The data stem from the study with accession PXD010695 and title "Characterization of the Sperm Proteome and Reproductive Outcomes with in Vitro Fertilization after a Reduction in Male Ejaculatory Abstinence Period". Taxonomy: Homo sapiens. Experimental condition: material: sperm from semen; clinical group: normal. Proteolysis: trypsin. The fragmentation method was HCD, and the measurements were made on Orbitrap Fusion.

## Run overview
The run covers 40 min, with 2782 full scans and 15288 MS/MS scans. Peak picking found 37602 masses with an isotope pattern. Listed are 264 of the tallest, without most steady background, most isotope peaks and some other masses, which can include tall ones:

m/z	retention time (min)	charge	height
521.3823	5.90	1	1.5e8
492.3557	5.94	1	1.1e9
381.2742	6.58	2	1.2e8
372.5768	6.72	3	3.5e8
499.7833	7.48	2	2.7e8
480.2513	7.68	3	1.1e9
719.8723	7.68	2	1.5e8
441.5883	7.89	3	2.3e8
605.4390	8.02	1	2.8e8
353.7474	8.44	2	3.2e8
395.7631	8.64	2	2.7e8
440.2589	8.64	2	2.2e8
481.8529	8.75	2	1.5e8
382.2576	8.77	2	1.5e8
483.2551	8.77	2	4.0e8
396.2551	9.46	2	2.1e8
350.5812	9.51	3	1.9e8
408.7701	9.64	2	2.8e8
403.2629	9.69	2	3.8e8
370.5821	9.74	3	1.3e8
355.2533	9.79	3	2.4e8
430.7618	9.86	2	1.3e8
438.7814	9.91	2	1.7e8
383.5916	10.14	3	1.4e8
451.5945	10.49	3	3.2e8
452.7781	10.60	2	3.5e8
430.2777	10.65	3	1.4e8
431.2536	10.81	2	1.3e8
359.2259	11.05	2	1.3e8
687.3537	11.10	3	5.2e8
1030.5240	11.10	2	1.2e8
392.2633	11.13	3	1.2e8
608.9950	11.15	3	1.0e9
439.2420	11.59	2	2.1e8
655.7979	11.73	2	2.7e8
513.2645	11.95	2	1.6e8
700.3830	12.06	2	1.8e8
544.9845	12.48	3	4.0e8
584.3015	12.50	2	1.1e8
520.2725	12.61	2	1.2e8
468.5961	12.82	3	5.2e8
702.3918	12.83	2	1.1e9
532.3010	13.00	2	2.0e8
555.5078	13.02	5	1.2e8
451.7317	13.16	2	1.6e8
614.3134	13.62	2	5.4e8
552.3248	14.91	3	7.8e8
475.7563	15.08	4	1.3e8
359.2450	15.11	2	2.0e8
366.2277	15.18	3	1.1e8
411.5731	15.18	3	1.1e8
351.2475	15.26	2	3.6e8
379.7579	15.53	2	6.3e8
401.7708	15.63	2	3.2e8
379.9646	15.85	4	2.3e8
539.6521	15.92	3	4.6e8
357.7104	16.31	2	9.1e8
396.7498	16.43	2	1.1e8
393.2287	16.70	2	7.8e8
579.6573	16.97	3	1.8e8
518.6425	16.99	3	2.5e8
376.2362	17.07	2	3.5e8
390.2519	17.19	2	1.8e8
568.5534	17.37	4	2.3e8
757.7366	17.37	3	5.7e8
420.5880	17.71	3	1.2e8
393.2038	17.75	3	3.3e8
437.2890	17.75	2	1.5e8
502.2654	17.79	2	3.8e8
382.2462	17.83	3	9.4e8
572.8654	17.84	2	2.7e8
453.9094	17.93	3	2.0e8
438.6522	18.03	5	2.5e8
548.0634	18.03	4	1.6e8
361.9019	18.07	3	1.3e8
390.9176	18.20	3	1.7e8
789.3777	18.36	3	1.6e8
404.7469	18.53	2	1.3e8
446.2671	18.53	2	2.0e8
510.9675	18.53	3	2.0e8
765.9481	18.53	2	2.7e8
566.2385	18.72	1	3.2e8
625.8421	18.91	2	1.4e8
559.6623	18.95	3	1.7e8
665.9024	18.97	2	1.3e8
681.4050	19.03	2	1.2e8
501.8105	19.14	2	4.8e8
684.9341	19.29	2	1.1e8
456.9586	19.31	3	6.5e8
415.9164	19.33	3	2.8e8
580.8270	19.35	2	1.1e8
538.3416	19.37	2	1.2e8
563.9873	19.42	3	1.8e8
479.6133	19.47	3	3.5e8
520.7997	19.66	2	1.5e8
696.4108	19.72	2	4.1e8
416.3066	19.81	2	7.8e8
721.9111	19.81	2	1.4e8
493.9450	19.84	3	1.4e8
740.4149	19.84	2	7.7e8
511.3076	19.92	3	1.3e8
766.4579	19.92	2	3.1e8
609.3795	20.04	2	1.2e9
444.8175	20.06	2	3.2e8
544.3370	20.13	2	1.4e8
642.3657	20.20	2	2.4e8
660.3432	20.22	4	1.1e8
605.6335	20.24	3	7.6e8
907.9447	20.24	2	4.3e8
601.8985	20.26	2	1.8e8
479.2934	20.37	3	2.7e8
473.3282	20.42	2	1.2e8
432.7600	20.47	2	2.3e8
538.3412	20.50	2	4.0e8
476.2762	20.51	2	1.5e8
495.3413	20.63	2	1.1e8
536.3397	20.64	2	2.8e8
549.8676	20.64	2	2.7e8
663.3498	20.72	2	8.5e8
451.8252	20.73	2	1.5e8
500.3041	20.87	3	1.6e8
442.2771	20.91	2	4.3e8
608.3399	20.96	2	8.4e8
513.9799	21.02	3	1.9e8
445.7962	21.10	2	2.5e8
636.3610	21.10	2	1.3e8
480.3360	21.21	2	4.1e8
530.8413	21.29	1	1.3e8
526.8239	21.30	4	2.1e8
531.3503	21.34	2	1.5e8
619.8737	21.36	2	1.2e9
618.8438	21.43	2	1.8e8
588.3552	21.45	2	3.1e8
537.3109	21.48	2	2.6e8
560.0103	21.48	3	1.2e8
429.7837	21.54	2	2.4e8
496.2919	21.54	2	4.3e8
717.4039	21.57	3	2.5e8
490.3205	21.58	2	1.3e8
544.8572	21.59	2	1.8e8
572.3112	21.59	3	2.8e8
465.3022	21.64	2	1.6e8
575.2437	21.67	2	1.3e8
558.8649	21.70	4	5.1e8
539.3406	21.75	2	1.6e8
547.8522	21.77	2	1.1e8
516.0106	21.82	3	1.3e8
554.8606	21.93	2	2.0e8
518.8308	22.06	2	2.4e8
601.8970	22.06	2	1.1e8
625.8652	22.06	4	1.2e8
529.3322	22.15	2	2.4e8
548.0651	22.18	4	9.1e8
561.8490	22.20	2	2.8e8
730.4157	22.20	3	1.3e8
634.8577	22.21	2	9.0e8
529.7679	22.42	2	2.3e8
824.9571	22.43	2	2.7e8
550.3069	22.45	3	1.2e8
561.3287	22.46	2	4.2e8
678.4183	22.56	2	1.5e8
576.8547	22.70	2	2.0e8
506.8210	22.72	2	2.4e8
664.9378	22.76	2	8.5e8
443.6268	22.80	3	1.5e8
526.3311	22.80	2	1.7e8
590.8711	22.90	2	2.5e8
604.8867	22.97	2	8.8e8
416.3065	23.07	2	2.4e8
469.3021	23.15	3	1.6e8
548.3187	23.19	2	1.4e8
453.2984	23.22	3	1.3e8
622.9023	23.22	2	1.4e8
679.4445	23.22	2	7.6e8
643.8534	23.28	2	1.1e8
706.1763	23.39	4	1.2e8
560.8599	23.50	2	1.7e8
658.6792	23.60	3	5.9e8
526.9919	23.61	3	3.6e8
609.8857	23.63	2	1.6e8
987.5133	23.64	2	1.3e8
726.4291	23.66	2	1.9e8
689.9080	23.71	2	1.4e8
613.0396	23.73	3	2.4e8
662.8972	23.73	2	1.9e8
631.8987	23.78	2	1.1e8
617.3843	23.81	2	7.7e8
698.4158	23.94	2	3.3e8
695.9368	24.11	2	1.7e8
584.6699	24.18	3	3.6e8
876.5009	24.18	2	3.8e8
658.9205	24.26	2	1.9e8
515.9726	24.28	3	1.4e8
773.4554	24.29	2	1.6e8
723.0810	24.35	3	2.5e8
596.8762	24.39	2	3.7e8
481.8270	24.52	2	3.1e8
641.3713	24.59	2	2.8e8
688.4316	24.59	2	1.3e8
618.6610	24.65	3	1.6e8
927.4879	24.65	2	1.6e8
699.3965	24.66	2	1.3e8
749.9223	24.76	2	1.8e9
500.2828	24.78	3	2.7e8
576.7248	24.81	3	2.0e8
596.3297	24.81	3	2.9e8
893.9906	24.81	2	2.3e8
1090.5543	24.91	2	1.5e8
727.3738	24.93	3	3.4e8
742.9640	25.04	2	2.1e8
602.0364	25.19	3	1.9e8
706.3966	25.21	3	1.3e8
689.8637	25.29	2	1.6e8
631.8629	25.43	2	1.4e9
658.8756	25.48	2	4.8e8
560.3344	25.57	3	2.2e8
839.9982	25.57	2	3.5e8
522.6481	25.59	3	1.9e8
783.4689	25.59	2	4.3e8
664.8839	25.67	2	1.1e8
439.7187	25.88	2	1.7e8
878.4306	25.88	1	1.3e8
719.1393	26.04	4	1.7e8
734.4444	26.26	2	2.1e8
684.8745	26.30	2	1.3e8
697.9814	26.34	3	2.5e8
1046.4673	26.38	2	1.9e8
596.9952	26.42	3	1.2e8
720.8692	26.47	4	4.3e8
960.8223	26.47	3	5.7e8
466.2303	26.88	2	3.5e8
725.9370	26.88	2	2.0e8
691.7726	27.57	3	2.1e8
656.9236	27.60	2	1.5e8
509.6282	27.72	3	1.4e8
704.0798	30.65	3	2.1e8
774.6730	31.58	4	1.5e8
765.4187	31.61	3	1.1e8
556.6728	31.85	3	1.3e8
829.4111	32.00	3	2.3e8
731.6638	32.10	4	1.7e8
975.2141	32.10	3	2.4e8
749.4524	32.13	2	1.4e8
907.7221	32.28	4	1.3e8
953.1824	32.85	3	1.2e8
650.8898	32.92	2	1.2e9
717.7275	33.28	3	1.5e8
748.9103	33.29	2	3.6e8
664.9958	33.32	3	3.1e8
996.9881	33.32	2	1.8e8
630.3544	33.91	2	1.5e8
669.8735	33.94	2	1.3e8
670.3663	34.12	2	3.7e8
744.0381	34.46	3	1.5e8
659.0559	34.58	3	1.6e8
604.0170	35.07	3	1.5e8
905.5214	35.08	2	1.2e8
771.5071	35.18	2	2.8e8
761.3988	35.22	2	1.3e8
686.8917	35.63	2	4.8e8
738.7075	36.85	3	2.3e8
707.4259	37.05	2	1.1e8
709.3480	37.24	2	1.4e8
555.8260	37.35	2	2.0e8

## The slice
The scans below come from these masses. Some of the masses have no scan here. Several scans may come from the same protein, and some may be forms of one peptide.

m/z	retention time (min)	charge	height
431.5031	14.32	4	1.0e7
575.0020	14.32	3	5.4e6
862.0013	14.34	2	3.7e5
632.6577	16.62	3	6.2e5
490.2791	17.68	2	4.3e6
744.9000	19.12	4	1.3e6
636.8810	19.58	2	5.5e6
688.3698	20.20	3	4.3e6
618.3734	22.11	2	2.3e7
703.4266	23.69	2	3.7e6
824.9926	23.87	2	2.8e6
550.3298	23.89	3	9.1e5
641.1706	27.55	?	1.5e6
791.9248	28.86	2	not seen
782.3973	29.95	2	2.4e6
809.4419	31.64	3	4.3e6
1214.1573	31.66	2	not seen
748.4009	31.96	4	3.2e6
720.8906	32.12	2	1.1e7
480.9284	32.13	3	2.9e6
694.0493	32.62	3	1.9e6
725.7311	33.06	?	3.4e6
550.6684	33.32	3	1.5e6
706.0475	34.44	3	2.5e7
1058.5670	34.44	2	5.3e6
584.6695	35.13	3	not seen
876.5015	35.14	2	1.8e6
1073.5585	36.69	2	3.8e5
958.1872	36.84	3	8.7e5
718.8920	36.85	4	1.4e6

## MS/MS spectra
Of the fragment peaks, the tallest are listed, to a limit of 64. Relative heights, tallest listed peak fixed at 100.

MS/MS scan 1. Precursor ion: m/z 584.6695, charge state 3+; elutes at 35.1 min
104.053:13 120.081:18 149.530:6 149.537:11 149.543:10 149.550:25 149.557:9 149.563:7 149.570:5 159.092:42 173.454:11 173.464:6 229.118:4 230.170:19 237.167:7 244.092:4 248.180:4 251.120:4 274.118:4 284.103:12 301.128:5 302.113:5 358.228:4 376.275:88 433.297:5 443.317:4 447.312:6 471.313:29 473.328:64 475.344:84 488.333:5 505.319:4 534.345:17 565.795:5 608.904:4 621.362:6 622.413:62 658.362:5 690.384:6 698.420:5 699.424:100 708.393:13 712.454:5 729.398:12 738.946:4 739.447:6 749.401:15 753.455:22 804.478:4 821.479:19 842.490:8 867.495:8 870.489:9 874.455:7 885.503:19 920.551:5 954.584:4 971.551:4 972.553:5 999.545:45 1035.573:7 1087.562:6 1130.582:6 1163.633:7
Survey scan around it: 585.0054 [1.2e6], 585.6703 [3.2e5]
Best match: (tmt)-AGLIDWNMFVK(tmt) (firm, 99%)
From: Periplakin (PPL, O60437)
Peak annotations: 699.424 b5, 376.275 y1, 475.344 y2, 622.413 y3, 999.545 b7, 159.092 Imm-W, 471.313 b3, 753.455 y4, 885.503 b6, 230.170 cleaved tag, 120.081 Imm-F, 104.053 Imm-M, 867.495 y5, 1130.582 b8, 302.113 internal DW, 301.128 internal WN, 972.553 a7 M+1, 443.317 a3, 274.118 internal DW-CO, 971.551 a7, 229.118 internal ID, 358.228 b2

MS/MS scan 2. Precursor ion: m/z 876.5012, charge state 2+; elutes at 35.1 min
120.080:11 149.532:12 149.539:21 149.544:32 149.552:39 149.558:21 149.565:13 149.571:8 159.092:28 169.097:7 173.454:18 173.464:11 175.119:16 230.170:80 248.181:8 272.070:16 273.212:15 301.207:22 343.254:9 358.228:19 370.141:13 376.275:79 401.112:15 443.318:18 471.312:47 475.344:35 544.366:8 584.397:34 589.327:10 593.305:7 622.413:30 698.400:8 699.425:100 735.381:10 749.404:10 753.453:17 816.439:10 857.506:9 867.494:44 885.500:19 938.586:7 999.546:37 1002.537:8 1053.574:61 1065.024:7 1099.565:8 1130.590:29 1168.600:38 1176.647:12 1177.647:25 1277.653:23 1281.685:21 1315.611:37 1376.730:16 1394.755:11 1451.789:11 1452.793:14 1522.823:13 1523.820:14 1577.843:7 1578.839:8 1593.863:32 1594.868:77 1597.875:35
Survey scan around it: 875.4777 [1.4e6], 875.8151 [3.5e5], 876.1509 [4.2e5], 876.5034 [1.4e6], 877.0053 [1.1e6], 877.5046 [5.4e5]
Same neutral mass as scan 1, at another charge and at about the same time. The peaks in common include scan 1's b6, b7, b8, y1, y2, y3, y4 and y5.
Best match: (tmt)-AGLIDWNMFVK(tmt) (firm, 99%)
From: Periplakin (PPL, O60437)
Peak annotations: 699.425 b5, 230.170 cleaved tag, 376.275 y1, 1053.574 y6, 471.312 b3, 867.494 y5, 1168.600 y7, 999.546 b7, 475.344 y2, 584.397 b4, 622.413 y3, 1130.590 b8, 159.092 Imm-W, 1277.653 b9, 301.207 b1, 1281.685 y8, 885.500 b6, 358.228 b2, 443.318 a3, 753.453 y4, 1376.730 b10, 273.212 a1, 1452.793 y10 M+1, 1451.789 y10, 120.080 Imm-F, 857.506 a6

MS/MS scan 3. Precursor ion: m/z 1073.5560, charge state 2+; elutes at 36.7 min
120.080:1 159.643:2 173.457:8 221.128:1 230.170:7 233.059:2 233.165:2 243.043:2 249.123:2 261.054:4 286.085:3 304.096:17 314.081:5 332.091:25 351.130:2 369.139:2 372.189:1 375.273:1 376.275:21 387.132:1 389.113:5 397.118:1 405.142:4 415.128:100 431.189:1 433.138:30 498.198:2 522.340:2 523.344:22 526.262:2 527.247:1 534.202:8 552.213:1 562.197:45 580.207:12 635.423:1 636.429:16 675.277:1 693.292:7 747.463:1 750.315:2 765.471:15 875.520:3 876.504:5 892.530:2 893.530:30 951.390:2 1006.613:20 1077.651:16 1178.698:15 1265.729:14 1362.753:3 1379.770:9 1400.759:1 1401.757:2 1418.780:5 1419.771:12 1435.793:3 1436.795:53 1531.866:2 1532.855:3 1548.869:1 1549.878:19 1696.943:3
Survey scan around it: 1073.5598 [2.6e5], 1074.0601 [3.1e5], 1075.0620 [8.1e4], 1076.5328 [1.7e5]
Best match: unassigned

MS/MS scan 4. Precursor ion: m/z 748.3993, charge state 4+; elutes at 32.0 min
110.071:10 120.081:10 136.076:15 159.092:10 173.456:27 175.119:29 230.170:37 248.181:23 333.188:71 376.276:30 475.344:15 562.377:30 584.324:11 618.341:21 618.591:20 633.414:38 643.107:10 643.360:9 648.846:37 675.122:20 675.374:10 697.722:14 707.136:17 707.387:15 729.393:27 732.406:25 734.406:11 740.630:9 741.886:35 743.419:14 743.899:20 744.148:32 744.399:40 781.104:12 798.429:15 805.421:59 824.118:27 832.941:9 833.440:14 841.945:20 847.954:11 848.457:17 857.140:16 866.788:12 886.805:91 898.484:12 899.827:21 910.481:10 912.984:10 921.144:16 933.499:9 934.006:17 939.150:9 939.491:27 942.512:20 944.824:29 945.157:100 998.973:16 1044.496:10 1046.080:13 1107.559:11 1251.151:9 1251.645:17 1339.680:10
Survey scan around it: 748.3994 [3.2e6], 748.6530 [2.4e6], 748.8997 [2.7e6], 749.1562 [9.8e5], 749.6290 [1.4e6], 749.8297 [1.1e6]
Best match: (tmt)-YSSNK(tmt)EEWISLAYRPFLDASR (firm, 99%)
From: Alpha-1,2-mannosyltransferase ALG9 (ALG9, Q9H6U8)
Peak annotations: 886.805 b18³⁺, 333.188 y3, 805.421 y7, 744.399 parent-NH3⁴⁺ M+1, 648.846 b7²⁺, 230.170 cleaved tag, 741.886 b8²⁺, 744.148 parent-NH3⁴⁺, 175.119 y1, 729.393 b14³⁺, 939.491 b20³⁺, 743.899 parent-H2O⁴⁺, 841.945 b10²⁺, 848.457 b17³⁺, 934.006 b12²⁺, 136.076 Imm-Y, 798.429 b9²⁺, 833.440 b10-H2O²⁺ M+1, 866.788 y20³⁺, 898.484 b11²⁺, 1107.559 y9-NH3, 584.324 b6²⁺, 847.954 y14²⁺, 910.481 b19³⁺, 120.081 Imm-F, 159.092 Imm-W, 832.941 b10-H2O²⁺

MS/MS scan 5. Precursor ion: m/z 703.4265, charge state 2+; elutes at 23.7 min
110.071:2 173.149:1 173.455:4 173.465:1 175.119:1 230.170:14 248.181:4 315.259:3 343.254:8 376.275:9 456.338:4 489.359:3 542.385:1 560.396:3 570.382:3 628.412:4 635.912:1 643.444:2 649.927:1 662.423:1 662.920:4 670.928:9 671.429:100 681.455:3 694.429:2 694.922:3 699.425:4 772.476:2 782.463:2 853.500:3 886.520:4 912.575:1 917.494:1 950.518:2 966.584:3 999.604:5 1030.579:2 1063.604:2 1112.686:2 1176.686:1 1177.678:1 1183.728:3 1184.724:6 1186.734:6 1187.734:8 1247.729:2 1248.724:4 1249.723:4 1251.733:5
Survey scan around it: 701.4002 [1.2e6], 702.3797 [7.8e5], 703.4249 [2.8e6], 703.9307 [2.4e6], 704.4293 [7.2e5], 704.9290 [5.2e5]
Best match: (tmt)-LLNEM(ox)AIK(tmt) (firm, 99%)
From: Isoform 24 of CKLF-like MARVEL transmembrane domain-containing protein 1 (CMTM1, Q8IZ96-17)
Peak annotations: 671.429 a4, 230.170 cleaved tag, 376.275 y1, 343.254 b1, 999.604 y7-CH4SO, 886.520 y6-CH4SO, 456.338 b2, 699.425 b4, 315.259 a1, 560.396 y3, 966.584 b7-CH4SO, 853.500 b6-CH4SO, 570.382 b3, 489.359 y2, 1030.579 b7, 1063.604 y7, 950.518 y6, 772.476 y5-CH4SO, 782.463 b5-CH4SO, 694.429 parent-H2O²⁺, 917.494 b6, 542.385 a3

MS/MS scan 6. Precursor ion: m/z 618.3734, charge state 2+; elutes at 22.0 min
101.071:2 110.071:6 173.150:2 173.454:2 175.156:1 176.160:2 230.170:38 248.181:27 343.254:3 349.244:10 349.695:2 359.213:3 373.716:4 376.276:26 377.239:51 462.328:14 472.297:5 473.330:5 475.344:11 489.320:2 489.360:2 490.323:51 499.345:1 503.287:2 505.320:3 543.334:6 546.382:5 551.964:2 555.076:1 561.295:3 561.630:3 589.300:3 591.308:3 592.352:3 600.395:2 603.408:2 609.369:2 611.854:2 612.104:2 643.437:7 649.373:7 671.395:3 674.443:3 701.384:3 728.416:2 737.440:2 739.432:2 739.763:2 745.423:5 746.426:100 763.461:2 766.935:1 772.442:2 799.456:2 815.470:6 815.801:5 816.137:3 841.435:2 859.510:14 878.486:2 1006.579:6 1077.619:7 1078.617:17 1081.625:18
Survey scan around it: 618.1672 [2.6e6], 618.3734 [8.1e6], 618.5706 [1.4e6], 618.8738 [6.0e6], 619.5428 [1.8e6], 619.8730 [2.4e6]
Best match: (tmt)-FIPGSEK(tmt) (firm, 99%)
From: Cilia- and flagella-associated protein 57 (CFAP57, Q96MR6)
Peak annotations: 746.426 y5, 377.239 b1, 490.323 b2, 230.170 cleaved tag, 376.276 y1, 462.328 a2, 859.510 y6, 349.244 a1, 649.373 y4, 373.716 y5²⁺, 592.352 y3, 505.320 y2, 728.416 y5-H2O, 609.369 parent-H2O²⁺

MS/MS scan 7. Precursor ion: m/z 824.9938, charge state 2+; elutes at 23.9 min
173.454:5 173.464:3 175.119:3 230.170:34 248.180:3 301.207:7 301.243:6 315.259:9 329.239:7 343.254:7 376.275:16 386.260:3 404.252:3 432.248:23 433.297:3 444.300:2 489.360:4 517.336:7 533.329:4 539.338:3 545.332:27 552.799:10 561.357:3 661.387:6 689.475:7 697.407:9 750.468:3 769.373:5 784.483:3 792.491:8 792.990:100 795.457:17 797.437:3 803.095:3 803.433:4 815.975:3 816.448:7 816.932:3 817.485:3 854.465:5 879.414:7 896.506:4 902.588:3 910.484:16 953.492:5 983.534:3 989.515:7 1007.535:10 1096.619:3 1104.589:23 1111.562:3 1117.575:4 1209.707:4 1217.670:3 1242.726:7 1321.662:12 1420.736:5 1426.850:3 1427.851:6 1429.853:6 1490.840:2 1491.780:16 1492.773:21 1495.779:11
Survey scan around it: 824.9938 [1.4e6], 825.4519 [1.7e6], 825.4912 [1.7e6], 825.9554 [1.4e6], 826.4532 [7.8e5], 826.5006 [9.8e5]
Best match: (tmt)-IM(ox)QENVSLIK(tmt) (good, 90%)
From: Cilia- and flagella-associated protein 57 (CFAP57, Q96MR6)
Peak annotations: 792.990 parent-CH4SO²⁺, 230.170 cleaved tag, 376.275 y1, 315.259 a1, 1242.726 y9-CH4SO, 689.475 y4, 343.254 b1, 489.360 y2, 1209.707 b9-CH4SO, 896.506 b6-CH4SO, 902.588 y6, 983.534 b7-CH4SO, 386.260 y5-NH3²⁺, 797.437 b5-CH4SO, 1096.619 b8-CH4SO

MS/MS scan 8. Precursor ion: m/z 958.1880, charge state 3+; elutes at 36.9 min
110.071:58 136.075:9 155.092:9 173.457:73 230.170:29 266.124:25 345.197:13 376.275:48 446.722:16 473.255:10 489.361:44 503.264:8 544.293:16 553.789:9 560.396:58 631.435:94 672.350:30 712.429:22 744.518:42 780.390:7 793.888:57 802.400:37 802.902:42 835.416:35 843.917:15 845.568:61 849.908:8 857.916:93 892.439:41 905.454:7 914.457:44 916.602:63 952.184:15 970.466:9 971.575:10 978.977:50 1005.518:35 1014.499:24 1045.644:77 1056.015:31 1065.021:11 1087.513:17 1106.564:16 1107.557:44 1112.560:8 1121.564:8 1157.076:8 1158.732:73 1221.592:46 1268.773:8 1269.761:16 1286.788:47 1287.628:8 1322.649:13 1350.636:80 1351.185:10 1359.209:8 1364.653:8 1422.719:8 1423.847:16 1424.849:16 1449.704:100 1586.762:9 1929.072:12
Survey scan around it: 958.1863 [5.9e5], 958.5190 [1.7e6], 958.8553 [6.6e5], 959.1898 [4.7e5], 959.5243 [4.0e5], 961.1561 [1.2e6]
Best match: (tmt)-DQAQYGLTDEVHQLEATIAALK(tmt) (firm, 99%)
From: Tektin-2 (TEKT2, Q9UIF3)
Peak annotations: 1449.704 b11, 631.435 y4, 857.916 b13²⁺, 1350.636 b10, 1045.644 y8, 1158.732 y9, 916.602 y7, 845.568 y6, 110.071 Imm-H, 560.396 y3, 793.888 b12²⁺, 978.977 b15²⁺, 376.275 y1, 1286.788 y10, 1221.592 b9, 489.361 y2, 914.457 b14²⁺, 744.518 y5, 892.439 b6, 1005.518 b7, 835.416 b5, 1056.015 b17-H2O²⁺, 672.350 b4, 230.170 cleaved tag, 266.124 internal HQ, 1014.499 b16²⁺, 712.429 y11²⁺, 1424.849 y11 M+1, 544.293 b3, 1106.564 b8, 1423.847 y11, 1269.761 y10-NH3, 952.184 parent-H2O³⁺, 1322.649 a10, 345.197 b1, 1065.021 b17²⁺, 473.255 b2, 1586.762 b12, 970.466 b15-NH3²⁺, 136.075 Imm-Y, 1112.560 b18-H2O²⁺, 1157.076 b19²⁺, 1121.564 b18²⁺, 1268.773 y10-H2O, 905.454 b14-H2O²⁺

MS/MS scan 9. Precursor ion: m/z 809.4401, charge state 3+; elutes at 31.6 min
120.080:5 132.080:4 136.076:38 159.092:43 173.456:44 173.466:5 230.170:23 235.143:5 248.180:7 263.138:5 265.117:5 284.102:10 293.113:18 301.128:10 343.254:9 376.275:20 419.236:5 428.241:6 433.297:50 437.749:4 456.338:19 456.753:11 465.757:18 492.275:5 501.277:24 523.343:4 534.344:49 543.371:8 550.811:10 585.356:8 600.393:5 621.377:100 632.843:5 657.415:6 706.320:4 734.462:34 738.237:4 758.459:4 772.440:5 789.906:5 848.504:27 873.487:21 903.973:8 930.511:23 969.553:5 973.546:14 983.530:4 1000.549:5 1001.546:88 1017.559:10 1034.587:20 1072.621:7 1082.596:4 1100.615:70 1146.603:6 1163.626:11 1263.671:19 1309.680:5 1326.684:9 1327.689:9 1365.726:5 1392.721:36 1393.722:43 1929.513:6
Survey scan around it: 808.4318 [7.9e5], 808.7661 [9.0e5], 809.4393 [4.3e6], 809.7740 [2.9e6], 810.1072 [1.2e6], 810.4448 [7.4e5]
Best match: (tmt)-LISGGTDGAVYEWNLSTGK(tmt) (firm, 99%)
From: Cilia- and flagella-associated protein 57 (CFAP57, Q96MR6)
Peak annotations: 621.377 y4, 1001.546 b9, 1100.615 b10, 433.297 y2, 534.344 y3, 159.092 Imm-W, 1393.722 b12 M+1, 136.076 Imm-Y, 1392.721 b12, 734.462 y5, 848.504 y6, 230.170 cleaved tag, 930.511 b8, 873.487 b7, 1034.587 y7, 376.275 y1, 1263.671 b11, 456.338 b2, 293.113 internal YE, 973.546 a9, 1163.626 y8, 301.128 internal WN, 1017.559 y7-NH3, 343.254 b1, 1327.689 y9 M+1, 1326.684 y9, 543.371 b3, 1072.621 a10, 657.415 b5, 1146.603 y8-NH3, 263.138 internal VY, 265.117 internal YE-CO, 600.393 b4, 235.143 internal VY-CO, 983.530 b9-H2O, 1082.596 b10-H2O, 758.459 b6

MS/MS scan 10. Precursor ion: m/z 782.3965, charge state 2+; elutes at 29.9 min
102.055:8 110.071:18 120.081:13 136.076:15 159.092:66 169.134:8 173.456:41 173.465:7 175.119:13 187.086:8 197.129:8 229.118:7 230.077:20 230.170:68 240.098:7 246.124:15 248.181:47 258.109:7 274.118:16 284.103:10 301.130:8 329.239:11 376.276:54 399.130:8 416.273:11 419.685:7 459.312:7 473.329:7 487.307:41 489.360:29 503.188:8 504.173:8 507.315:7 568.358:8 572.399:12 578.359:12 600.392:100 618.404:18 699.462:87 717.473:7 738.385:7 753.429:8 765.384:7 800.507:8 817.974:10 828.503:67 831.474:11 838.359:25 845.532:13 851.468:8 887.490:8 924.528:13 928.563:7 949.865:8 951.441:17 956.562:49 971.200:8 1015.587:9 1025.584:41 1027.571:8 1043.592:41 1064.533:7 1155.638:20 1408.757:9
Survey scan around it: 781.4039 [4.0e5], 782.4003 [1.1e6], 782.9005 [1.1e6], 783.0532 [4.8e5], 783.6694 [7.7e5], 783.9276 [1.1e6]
Best match: (tmt)-VSAIVEQSWNDS (firm, 99%)
From: Ubiquitin-conjugating enzyme E2 B (UBE2B, P63146)
Peak annotations: 600.392 b4, 699.462 b5, 230.170 cleaved tag, 828.503 b6, 159.092 Imm-W, 956.562 b7, 1025.584 b8-H2O, 1043.592 b8, 487.307 b3, 230.077 internal ND, 274.118 internal SW, 246.124 internal SW-CO, 572.399 a4, 416.273 b2, 329.239 b1, 503.188 y4-H2O, 102.055 Imm-E, 504.173 y4-NH3, 301.130 internal WN, 800.507 a6, 240.098 internal EQ-H2O, 258.109 internal EQ, 229.118 internal VE, 928.563 a7, 459.312 a3

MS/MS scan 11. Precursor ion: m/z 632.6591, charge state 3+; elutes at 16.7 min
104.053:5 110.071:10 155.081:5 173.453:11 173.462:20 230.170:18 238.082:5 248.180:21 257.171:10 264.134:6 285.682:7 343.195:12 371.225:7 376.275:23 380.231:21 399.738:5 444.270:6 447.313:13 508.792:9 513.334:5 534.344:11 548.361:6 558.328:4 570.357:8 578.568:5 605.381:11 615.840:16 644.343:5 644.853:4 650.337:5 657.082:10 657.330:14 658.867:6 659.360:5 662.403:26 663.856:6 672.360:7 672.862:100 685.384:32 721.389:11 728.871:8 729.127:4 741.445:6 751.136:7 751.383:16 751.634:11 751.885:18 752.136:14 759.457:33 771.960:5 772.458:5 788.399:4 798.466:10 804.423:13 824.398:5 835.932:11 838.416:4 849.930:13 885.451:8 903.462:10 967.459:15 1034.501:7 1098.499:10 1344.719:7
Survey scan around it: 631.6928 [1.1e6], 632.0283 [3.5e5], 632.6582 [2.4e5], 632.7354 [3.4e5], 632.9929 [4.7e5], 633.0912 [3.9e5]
Best match: (tmt)-SVM(ox)SSTEMIN(deam)GHK(tmt) (firm, 99%)
From: DnaJ homolog subfamily B member 8 (DNAJB8, Q8NHS0)
Peak annotations: 685.384 y4, 376.275 y1, 230.170 cleaved tag, 967.459 b7, 343.195 y4²⁺, 798.466 y5, 1098.499 b8, 903.462 b7-CH4SO, 110.071 Imm-H, 257.171 y2²⁺, 570.357 y3, 1034.501 b8-CH4SO, 285.682 y3²⁺, 513.334 y2, 650.337 b4, 104.053 Imm-M, 399.738 y5²⁺, 838.416 b6

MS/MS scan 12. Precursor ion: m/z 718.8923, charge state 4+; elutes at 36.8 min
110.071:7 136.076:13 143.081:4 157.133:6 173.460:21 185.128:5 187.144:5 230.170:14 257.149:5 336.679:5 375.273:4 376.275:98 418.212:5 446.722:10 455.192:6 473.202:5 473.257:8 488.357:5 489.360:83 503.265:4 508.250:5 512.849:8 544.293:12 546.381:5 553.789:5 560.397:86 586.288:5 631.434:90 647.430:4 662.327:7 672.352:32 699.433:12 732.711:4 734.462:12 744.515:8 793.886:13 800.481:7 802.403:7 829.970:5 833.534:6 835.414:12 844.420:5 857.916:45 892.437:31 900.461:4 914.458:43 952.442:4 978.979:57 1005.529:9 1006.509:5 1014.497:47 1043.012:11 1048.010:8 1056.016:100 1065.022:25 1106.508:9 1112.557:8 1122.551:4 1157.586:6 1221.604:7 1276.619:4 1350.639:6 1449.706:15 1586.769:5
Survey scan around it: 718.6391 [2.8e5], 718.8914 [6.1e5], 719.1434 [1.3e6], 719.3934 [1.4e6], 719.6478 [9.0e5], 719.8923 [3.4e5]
The same neutral mass as scan 8, at another charge and at about the same time. Recurring here: that scan's b15²⁺, b16²⁺, b17²⁺, y1, y2, y3, y4 and y5.
Best match: (tmt)-DQAQYGLTDEVHQLEATIAALK(tmt) (firm, 99%)
From: Tektin-2 (TEKT2, Q9UIF3)
Peak annotations: 1056.016 b17-H2O²⁺, 376.275 y1, 631.434 y4, 560.397 y3, 489.360 y2, 978.979 b15²⁺, 1014.497 b16²⁺, 857.916 b13²⁺, 914.458 b14²⁺, 672.352 b4, 892.437 b6, 1065.022 b17²⁺, 1449.706 b11, 230.170 cleaved tag, 136.076 Imm-Y, 793.886 b12²⁺, 835.414 b5, 544.293 b3, 1005.529 b7, 473.257 b2, 744.515 y5, 1112.557 b18-H2O²⁺, 1221.604 b9, 110.071 Imm-H, 1350.639 b10, 157.133 internal IA-CO, 185.128 internal IA, 1586.769 b12, 508.250 internal HQLE, 143.081 internal AA

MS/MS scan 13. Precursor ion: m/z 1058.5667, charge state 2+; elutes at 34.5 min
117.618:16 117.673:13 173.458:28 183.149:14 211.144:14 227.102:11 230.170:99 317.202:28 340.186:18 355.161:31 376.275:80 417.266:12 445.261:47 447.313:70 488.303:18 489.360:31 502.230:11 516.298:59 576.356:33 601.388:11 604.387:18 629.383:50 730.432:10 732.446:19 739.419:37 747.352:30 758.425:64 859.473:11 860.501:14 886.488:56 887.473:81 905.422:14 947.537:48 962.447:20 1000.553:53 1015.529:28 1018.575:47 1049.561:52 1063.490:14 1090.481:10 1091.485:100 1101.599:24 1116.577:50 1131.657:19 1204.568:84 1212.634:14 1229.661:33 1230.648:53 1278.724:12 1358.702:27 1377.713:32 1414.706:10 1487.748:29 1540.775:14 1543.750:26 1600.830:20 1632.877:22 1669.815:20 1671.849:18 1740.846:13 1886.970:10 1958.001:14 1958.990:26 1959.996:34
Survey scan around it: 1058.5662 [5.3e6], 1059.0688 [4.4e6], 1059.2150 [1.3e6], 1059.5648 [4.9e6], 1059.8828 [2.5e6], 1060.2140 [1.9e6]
Best match: (tmt)-SQALEELTEFYEAK(tmt) (firm, 99%)
From: Cilia- and flagella-associated protein 57 (CFAP57, Q96MR6)
Peak annotations: 230.170 cleaved tag, 887.473 b6, 376.275 y1, 447.313 y2, 758.425 b5, 516.298 b3, 886.488 y5, 1000.553 b7, 1230.648 b9, 1049.561 parent-H2O²⁺, 1116.577 y7, 629.383 b4, 445.261 b2, 739.419 y4, 576.356 y3, 1229.661 y8, 1377.713 b10, 1487.748 y10, 317.202 b1, 1015.529 y6, 1358.702 y9, 1101.599 b8, 1669.815 b12, 1600.830 y11, 488.303 a3, 1212.634 b9-H2O, 1540.775 b11, 1740.846 b13, 417.266 a2, 859.473 a6, 601.388 a4, 730.432 a5

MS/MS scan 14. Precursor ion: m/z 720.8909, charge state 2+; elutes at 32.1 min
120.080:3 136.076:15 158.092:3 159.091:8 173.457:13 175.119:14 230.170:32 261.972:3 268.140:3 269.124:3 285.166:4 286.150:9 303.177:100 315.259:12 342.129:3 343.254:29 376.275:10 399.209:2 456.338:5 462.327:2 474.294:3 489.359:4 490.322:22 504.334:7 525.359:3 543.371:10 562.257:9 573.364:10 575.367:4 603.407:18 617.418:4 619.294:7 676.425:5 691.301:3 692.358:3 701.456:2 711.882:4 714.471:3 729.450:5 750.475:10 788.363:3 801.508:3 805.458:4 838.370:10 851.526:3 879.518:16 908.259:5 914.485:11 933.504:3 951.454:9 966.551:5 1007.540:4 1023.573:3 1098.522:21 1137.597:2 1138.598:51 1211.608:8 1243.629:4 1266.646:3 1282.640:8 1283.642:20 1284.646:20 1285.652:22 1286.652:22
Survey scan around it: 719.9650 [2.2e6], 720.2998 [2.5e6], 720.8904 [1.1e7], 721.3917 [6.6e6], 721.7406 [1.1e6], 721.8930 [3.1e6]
Best match: (tmt)-LFLFESGDQR (firm, 99%)
From: Cilia- and flagella-associated protein 57 (CFAP57, Q96MR6)
Peak annotations: 303.177 y2, 1138.598 b8, 230.170 cleaved tag, 343.254 b1, 490.322 b2, 1098.522 y9, 603.407 b3, 879.518 b5, 175.119 y1, 315.259 a1, 750.475 b4, 838.370 y7, 286.150 y2-NH3, 951.454 y8, 562.257 y5, 966.551 b6, 285.166 y2-H2O, 711.882 parent-H2O²⁺, 1266.646 b9, 1023.573 b7, 691.301 y6, 158.092 y1-NH3, 120.080 Imm-F, 851.526 a5, 462.327 a2

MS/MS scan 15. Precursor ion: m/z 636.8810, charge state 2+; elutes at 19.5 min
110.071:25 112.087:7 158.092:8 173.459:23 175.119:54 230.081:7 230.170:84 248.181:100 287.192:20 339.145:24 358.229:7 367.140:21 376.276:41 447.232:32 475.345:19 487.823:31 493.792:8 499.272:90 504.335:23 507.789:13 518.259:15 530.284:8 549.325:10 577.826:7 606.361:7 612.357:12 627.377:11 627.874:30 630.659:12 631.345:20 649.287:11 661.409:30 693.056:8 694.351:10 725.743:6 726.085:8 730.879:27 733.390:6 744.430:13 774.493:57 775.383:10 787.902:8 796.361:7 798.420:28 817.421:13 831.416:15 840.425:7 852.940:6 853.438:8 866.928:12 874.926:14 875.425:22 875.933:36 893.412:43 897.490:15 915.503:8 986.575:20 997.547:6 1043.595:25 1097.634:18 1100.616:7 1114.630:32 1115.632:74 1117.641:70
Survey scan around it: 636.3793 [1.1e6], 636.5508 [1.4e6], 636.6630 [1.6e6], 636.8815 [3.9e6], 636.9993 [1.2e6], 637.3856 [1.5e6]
Best match: (tmt)-GPDIGEVK(tmt) (good, 95%)
From: Disintegrin and metalloproteinase domain-containing protein 29 (ADAM29, Q9UKF5)
Peak annotations: 499.272 b3, 230.170 cleaved tag, 774.493 y5, 376.276 y1, 627.874 parent-H2O²⁺, 661.409 y4, 798.420 b6, 986.575 y7, 287.192 b1, 475.345 y2, 897.490 b7, 612.357 b4, 493.792 y7²⁺

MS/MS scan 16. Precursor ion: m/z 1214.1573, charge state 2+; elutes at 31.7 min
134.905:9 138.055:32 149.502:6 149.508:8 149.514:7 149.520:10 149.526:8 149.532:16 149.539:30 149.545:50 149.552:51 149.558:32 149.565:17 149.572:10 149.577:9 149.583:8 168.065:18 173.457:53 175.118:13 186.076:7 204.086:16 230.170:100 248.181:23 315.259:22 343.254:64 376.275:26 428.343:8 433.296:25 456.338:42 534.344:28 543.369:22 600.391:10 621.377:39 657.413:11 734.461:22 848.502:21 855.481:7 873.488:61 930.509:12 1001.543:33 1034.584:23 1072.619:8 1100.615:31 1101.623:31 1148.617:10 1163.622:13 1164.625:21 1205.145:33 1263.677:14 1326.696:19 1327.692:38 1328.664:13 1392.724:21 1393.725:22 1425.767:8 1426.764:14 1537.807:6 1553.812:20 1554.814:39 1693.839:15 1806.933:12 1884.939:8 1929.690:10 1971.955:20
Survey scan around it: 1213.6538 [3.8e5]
Best match: (tmt)-LISGGTDGAVYEWNLSTGK(tmt) picked at isotope +1 (firm, 99%)
From: Cilia- and flagella-associated protein 57 (CFAP57, Q96MR6)
Peak annotations: 230.170 cleaved tag, 343.254 b1, 873.488 b7, 456.338 b2, 621.377 y4, 1554.814 y12 M+1, 1327.692 y9 M+1, 1205.145 parent-NH3²⁺, 1001.543 b9, 1101.623 b10 M+1, 1100.615 b10, 534.344 y3, 376.275 y1, 433.296 y2, 1034.584 y7, 1393.725 b12 M+1, 315.259 a1, 543.369 b3, 734.461 y5, 1164.625 y8 M+1, 848.502 y6, 1392.724 b12, 1553.812 y12, 1326.696 y9, 1263.677 b11, 1426.764 y10 M+1, 1163.622 y8, 930.509 b8, 657.413 b5, 600.391 b4, 428.343 a2, 1072.619 a10, 1425.767 y10, 855.481 b7-H2O

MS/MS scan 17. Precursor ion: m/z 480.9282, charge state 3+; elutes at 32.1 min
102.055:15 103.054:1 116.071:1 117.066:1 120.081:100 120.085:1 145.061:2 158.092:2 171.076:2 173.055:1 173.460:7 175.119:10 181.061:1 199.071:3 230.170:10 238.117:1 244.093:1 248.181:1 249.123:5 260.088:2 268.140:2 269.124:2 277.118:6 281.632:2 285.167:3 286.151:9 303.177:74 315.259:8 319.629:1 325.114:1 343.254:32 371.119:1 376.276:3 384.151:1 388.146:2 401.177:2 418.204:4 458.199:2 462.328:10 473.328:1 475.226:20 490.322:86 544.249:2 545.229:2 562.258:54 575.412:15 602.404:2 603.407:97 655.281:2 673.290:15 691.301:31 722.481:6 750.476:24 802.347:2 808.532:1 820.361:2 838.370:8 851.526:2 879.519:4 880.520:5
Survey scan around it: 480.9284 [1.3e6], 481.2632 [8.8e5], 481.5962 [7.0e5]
Same neutral mass as scan 14, at another charge and at about the same time. The peaks in common include that scan's b3, b4, b5, y1, y2, y5, y6 and y7.
Best match: (tmt)-LFLFESGDQR (firm, 99%)
From: Cilia- and flagella-associated protein 57 (CFAP57, Q96MR6)
Peak annotations: 120.081 Imm-F, 603.407 b3, 490.322 b2, 303.177 y2, 562.258 y5, 343.254 b1, 691.301 y6, 750.476 b4, 475.226 y4, 575.412 a3, 673.290 y6-H2O, 102.055 Imm-E, 230.170 cleaved tag, 175.119 y1, 462.328 a2, 286.151 y2-NH3, 315.259 a1, 838.370 y7, 722.481 a4, 277.118 internal FE, 249.123 internal FE-CO, 418.204 y3, 879.519 b5, 285.167 y2-H2O, 545.229 y5-NH3, 401.177 y3-NH3, 158.092 y1-NH3, 145.061 internal SG, 851.526 a5, 281.632 y5²⁺, 544.249 y5-H2O, 458.199 y4-NH3, 260.088 internal SGD, 388.146 internal SGDQ, 820.361 y7-H2O, 244.093 internal DQ, 173.055 internal GD, 117.066 internal SG-CO, 238.117 y4²⁺

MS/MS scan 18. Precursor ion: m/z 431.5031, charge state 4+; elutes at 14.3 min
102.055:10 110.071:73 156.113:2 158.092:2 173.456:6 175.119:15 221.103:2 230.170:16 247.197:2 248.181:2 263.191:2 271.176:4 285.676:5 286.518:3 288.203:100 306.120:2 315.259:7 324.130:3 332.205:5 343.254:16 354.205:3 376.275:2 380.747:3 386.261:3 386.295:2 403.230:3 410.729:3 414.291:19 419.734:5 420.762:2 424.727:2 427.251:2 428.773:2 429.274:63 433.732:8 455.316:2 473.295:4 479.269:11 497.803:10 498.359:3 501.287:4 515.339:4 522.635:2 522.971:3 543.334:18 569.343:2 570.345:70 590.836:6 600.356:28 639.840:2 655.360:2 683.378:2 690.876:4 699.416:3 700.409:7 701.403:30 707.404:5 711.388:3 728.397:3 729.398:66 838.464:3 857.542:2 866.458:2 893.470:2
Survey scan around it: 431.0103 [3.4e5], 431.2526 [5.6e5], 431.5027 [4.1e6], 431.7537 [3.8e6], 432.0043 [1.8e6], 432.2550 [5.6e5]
Best match: (tmt)-IAEGEHPK(tmt)DIR (firm, 99%)
From: Dolichyl-diphosphooligosaccharide--protein glycosyltransferase subunit STT3B (STT3B, Q8TCJ2)
Peak annotations: 288.203 y2, 110.071 Imm-H, 570.345 internal PK(tmt)D, 729.398 b5, 429.274 y5²⁺, 701.403 a5, 600.356 b4, 414.291 b2, 543.334 b3, 230.170 cleaved tag, 343.254 b1, 175.119 y1, 479.269 b9³⁺, 497.803 y6²⁺, 102.055 Imm-E, 433.732 b6²⁺, 315.259 a1, 590.836 y8²⁺, 332.205 y6³⁺, 707.404 internal HPK(tmt)D, 690.876 y10²⁺, 473.295 internal K(tmt)D, 271.176 y2-NH3, 515.339 a3, 711.388 b5-H2O, 403.230 y3, 286.518 y5³⁺, 838.464 a6, 324.130 internal GEH, 380.747 y4²⁺, 420.762 y5-NH3²⁺, 866.458 b6, 424.727 b6-H2O²⁺, 455.316 internal PK(tmt), 158.092 y1-NH3, 427.251 parent-NH3⁴⁺, 386.295 a2, 857.542 y5, 655.360 y9²⁺, 306.120 internal GEH-H2O

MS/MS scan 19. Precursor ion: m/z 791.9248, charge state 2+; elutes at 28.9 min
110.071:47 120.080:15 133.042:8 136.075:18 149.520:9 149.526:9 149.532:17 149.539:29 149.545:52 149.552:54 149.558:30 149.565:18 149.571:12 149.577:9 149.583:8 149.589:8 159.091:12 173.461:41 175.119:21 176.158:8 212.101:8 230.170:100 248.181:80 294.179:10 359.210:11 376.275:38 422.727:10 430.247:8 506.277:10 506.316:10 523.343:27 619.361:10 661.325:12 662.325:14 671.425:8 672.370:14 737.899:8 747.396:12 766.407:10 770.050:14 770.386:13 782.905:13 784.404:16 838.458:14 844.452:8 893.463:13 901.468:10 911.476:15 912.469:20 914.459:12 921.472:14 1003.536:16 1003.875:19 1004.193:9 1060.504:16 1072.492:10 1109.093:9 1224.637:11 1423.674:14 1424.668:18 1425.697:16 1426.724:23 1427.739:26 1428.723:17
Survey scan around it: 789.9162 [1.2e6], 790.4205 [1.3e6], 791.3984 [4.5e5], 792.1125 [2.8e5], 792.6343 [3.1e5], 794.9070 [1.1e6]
Best match: no peptide assigned

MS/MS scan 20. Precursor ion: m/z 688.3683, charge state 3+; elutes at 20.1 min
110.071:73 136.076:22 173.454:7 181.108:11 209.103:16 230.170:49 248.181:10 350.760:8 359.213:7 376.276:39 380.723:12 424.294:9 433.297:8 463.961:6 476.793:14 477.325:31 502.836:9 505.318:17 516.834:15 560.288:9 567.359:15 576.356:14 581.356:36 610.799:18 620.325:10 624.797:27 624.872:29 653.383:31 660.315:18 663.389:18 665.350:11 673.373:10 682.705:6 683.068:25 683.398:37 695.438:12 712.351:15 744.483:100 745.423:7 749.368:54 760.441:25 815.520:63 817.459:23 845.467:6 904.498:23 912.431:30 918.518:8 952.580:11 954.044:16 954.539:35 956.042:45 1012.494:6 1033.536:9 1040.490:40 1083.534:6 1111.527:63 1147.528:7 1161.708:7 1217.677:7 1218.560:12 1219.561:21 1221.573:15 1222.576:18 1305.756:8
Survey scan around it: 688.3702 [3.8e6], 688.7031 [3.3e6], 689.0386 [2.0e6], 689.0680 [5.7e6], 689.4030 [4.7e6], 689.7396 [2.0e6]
Best match: (tmt)-EFNEYQAHAGPITK(tmt) (firm, 99%)
From: Cilia- and flagella-associated protein 57 (CFAP57, Q96MR6)
Peak annotations: 744.483 y5, 110.071 Imm-H, 815.520 y6, 1111.527 b7, 749.368 b4, 230.170 cleaved tag, 1040.490 b6, 376.276 y1, 477.325 y2, 912.431 b5, 624.797 b8²⁺, 136.076 Imm-Y, 660.315 b9²⁺, 209.103 internal AH, 476.793 y7²⁺, 181.108 internal AH-CO, 952.580 y7, 620.325 b3, 359.213 b1, 1012.494 a6, 1083.534 a7
Another precursor seems to contribute: (tmt)-K(tmt)LFGQESGPSAEK(tmt), charge 3, m/z 689.07; its peaks: 505.318 y2, 576.356 y3, 663.389 y4, 760.441 y5, 817.459 y6, 904.498 y7, 1033.536 y8, 1161.708 b6, 1305.756 b8

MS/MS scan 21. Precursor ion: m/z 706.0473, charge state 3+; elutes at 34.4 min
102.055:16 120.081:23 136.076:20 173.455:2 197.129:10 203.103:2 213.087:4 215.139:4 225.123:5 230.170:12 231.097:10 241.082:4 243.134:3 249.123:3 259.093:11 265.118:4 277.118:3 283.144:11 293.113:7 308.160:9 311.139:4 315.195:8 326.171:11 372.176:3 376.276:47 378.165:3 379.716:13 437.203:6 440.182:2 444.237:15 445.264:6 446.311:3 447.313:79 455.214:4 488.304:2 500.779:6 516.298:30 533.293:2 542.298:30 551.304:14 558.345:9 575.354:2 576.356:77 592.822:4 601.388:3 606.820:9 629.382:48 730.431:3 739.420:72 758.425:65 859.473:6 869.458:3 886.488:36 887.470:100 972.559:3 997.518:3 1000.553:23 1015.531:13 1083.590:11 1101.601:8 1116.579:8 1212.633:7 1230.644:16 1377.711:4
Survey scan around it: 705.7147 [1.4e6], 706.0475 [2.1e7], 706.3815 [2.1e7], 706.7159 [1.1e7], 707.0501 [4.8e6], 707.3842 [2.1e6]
Same neutral mass as scan 13, in a different charge state and at about the same time. Recurring here: scan 13's b10, y1, y2, y3, y4, y5, y6 and y7.
Best match: (tmt)-SQALEELTEFYEAK(tmt) (firm, 99%)
From: Cilia- and flagella-associated protein 57 (CFAP57, Q96MR6)
Peak annotations: 887.470 b6, 447.313 y2, 576.356 y3, 739.420 y4, 758.425 b5, 629.382 b4, 376.276 y1, 886.488 y5, 516.298 b3, 1000.553 b7, 120.081 Imm-F, 136.076 Imm-Y, 1230.644 b9, 102.055 Imm-E, 1015.531 y6, 230.170 cleaved tag, 1083.590 b8-H2O, 283.144 internal FY-CO, 259.093 internal EE, 197.129 internal LT-H2O, 231.097 internal TE, 606.820 y8-NH3²⁺, 558.345 y3-H2O, 1116.579 y7, 1101.601 b8, 293.113 internal YE, 1212.633 b9-H2O, 445.264 b2, 859.473 a6, 225.123 internal LE-H2O, 265.118 internal YE-CO, 311.139 internal FY, 215.139 internal LT, 241.082 internal EE-H2O, 213.087 internal TE-H2O, 1377.711 b10, 730.431 a5, 869.458 b6-H2O, 601.388 a4, 243.134 internal LE, 372.176 internal LEE, 972.559 a7, 378.165 internal TEF, 249.123 internal EF-CO, 997.518 y6-H2O, 277.118 internal EF, 488.304 a3, 203.103 internal TE-CO, 440.182 internal EFY

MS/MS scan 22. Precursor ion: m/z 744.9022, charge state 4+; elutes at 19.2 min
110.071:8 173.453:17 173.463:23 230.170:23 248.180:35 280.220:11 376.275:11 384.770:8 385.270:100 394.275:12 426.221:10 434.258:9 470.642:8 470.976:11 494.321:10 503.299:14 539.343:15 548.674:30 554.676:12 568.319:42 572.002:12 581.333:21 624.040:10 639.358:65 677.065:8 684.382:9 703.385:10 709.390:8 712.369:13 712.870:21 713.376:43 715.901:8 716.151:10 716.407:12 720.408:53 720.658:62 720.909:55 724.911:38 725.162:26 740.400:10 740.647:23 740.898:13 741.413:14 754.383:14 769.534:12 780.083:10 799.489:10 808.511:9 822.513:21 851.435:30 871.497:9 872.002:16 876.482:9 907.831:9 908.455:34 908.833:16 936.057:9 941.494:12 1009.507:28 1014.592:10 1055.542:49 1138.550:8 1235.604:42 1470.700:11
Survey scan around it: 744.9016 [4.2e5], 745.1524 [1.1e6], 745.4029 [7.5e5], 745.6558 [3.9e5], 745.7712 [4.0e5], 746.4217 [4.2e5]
Best match: (tmt)-K(tmt)LS(ph)PAK(tmt)DAYPETGPDAPQRPA (firm, 98%)
From: Isoform 24 of CKLF-like MARVEL transmembrane domain-containing protein 1 (CMTM1, Q8IZ96-17) (or a close relative)
Peak annotations: 385.270 b3-H3PO4²⁺, 639.358 y6, 720.658 parent-H3PO4⁴⁺ M+1, 720.909 parent-H3PO4⁴⁺ M+2, 720.408 parent-H3PO4⁴⁺, 1055.542 y18²⁺, 1235.604 y12, 568.319 y5, 908.455 y9, 851.435 y8, 1009.507 y10, 740.647 parent-NH3⁴⁺, 230.170 cleaved tag, 581.333 b9³⁺, 822.513 b9-H3PO4²⁺, 872.002 b9²⁺ M+1, 503.299 b7³⁺, 754.383 y7, 740.898 parent-NH3⁴⁺ M+1, 769.534 b3-H3PO4, 426.221 y8²⁺, 780.083 b15³⁺, 1014.592 b13-H3PO4²⁺, 740.400 parent-H2O⁴⁺, 871.497 b9²⁺, 434.258 b3²⁺, 1138.550 y11, 709.390 b13³⁺

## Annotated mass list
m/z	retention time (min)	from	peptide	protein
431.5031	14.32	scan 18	(tmt)-IAEGEHPK(tmt)DIR	STT3B
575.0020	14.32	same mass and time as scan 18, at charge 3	(tmt)-IAEGEHPK(tmt)DIR	STT3B
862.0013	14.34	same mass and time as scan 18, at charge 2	(tmt)-IAEGEHPK(tmt)DIR	STT3B
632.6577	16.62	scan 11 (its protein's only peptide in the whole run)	(tmt)-SVM(ox)SSTEMIN(deam)GHK(tmt)	DNAJB8 (rests on one peptide)
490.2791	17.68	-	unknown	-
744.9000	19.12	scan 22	(tmt)-K(tmt)LS(ph)PAK(tmt)DAYPETGPDAPQRPA	CMTM1 (or a close relative)
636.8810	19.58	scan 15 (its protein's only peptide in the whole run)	(tmt)-GPDIGEVK(tmt)	ADAM29 (rests on one peptide)
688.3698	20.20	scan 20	(tmt)-EFNEYQAHAGPITK(tmt)	CFAP57
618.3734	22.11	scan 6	(tmt)-FIPGSEK(tmt)	CFAP57
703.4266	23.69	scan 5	(tmt)-LLNEM(ox)AIK(tmt)	CMTM1
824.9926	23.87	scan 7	(tmt)-IM(ox)QENVSLIK(tmt)	CFAP57
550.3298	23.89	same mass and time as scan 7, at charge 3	(tmt)-IM(ox)QENVSLIK(tmt)	CFAP57
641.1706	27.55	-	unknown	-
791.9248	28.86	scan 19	unknown	-
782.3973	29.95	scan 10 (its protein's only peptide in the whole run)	(tmt)-VSAIVEQSWNDS	UBE2B (rests on one peptide)
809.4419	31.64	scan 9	(tmt)-LISGGTDGAVYEWNLSTGK(tmt)	CFAP57
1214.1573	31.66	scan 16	(tmt)-LISGGTDGAVYEWNLSTGK(tmt) picked at isotope +1	CFAP57
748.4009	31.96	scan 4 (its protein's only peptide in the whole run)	(tmt)-YSSNK(tmt)EEWISLAYRPFLDASR	ALG9 (rests on one peptide)
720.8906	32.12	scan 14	(tmt)-LFLFESGDQR	CFAP57
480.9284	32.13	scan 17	(tmt)-LFLFESGDQR	CFAP57
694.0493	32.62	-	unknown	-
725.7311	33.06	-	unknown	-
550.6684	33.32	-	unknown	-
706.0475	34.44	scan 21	(tmt)-SQALEELTEFYEAK(tmt)	CFAP57
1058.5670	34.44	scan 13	(tmt)-SQALEELTEFYEAK(tmt)	CFAP57
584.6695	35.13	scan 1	(tmt)-AGLIDWNMFVK(tmt)	PPL
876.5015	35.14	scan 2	(tmt)-AGLIDWNMFVK(tmt)	PPL
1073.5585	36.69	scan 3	unknown	-
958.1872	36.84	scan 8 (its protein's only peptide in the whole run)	(tmt)-DQAQYGLTDEVHQLEATIAALK(tmt)	TEKT2 (rests on one peptide)
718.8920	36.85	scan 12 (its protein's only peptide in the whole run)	(tmt)-DQAQYGLTDEVHQLEATIAALK(tmt)	TEKT2 (rests on one peptide)

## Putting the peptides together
- Scans 5 and 22: 2 peptides of Isoform 24 of CKLF-like MARVEL transmembrane domain-containing protein 1 (CMTM1, Q8IZ96-17). These scans cover residues 104-111 and 266-286 of its 286 residues. 1 of the peptides could also come from a close relative.
- Scans 6, 7, 9, 13, 14, 16, 17, 20 and 21: 6 peptides of Cilia- and flagella-associated protein 57 (CFAP57, Q96MR6). These scans cover residues 50-56, 220-229, 527-545, 630-643, 821-834 and 1133-1142 of its 1250 residues.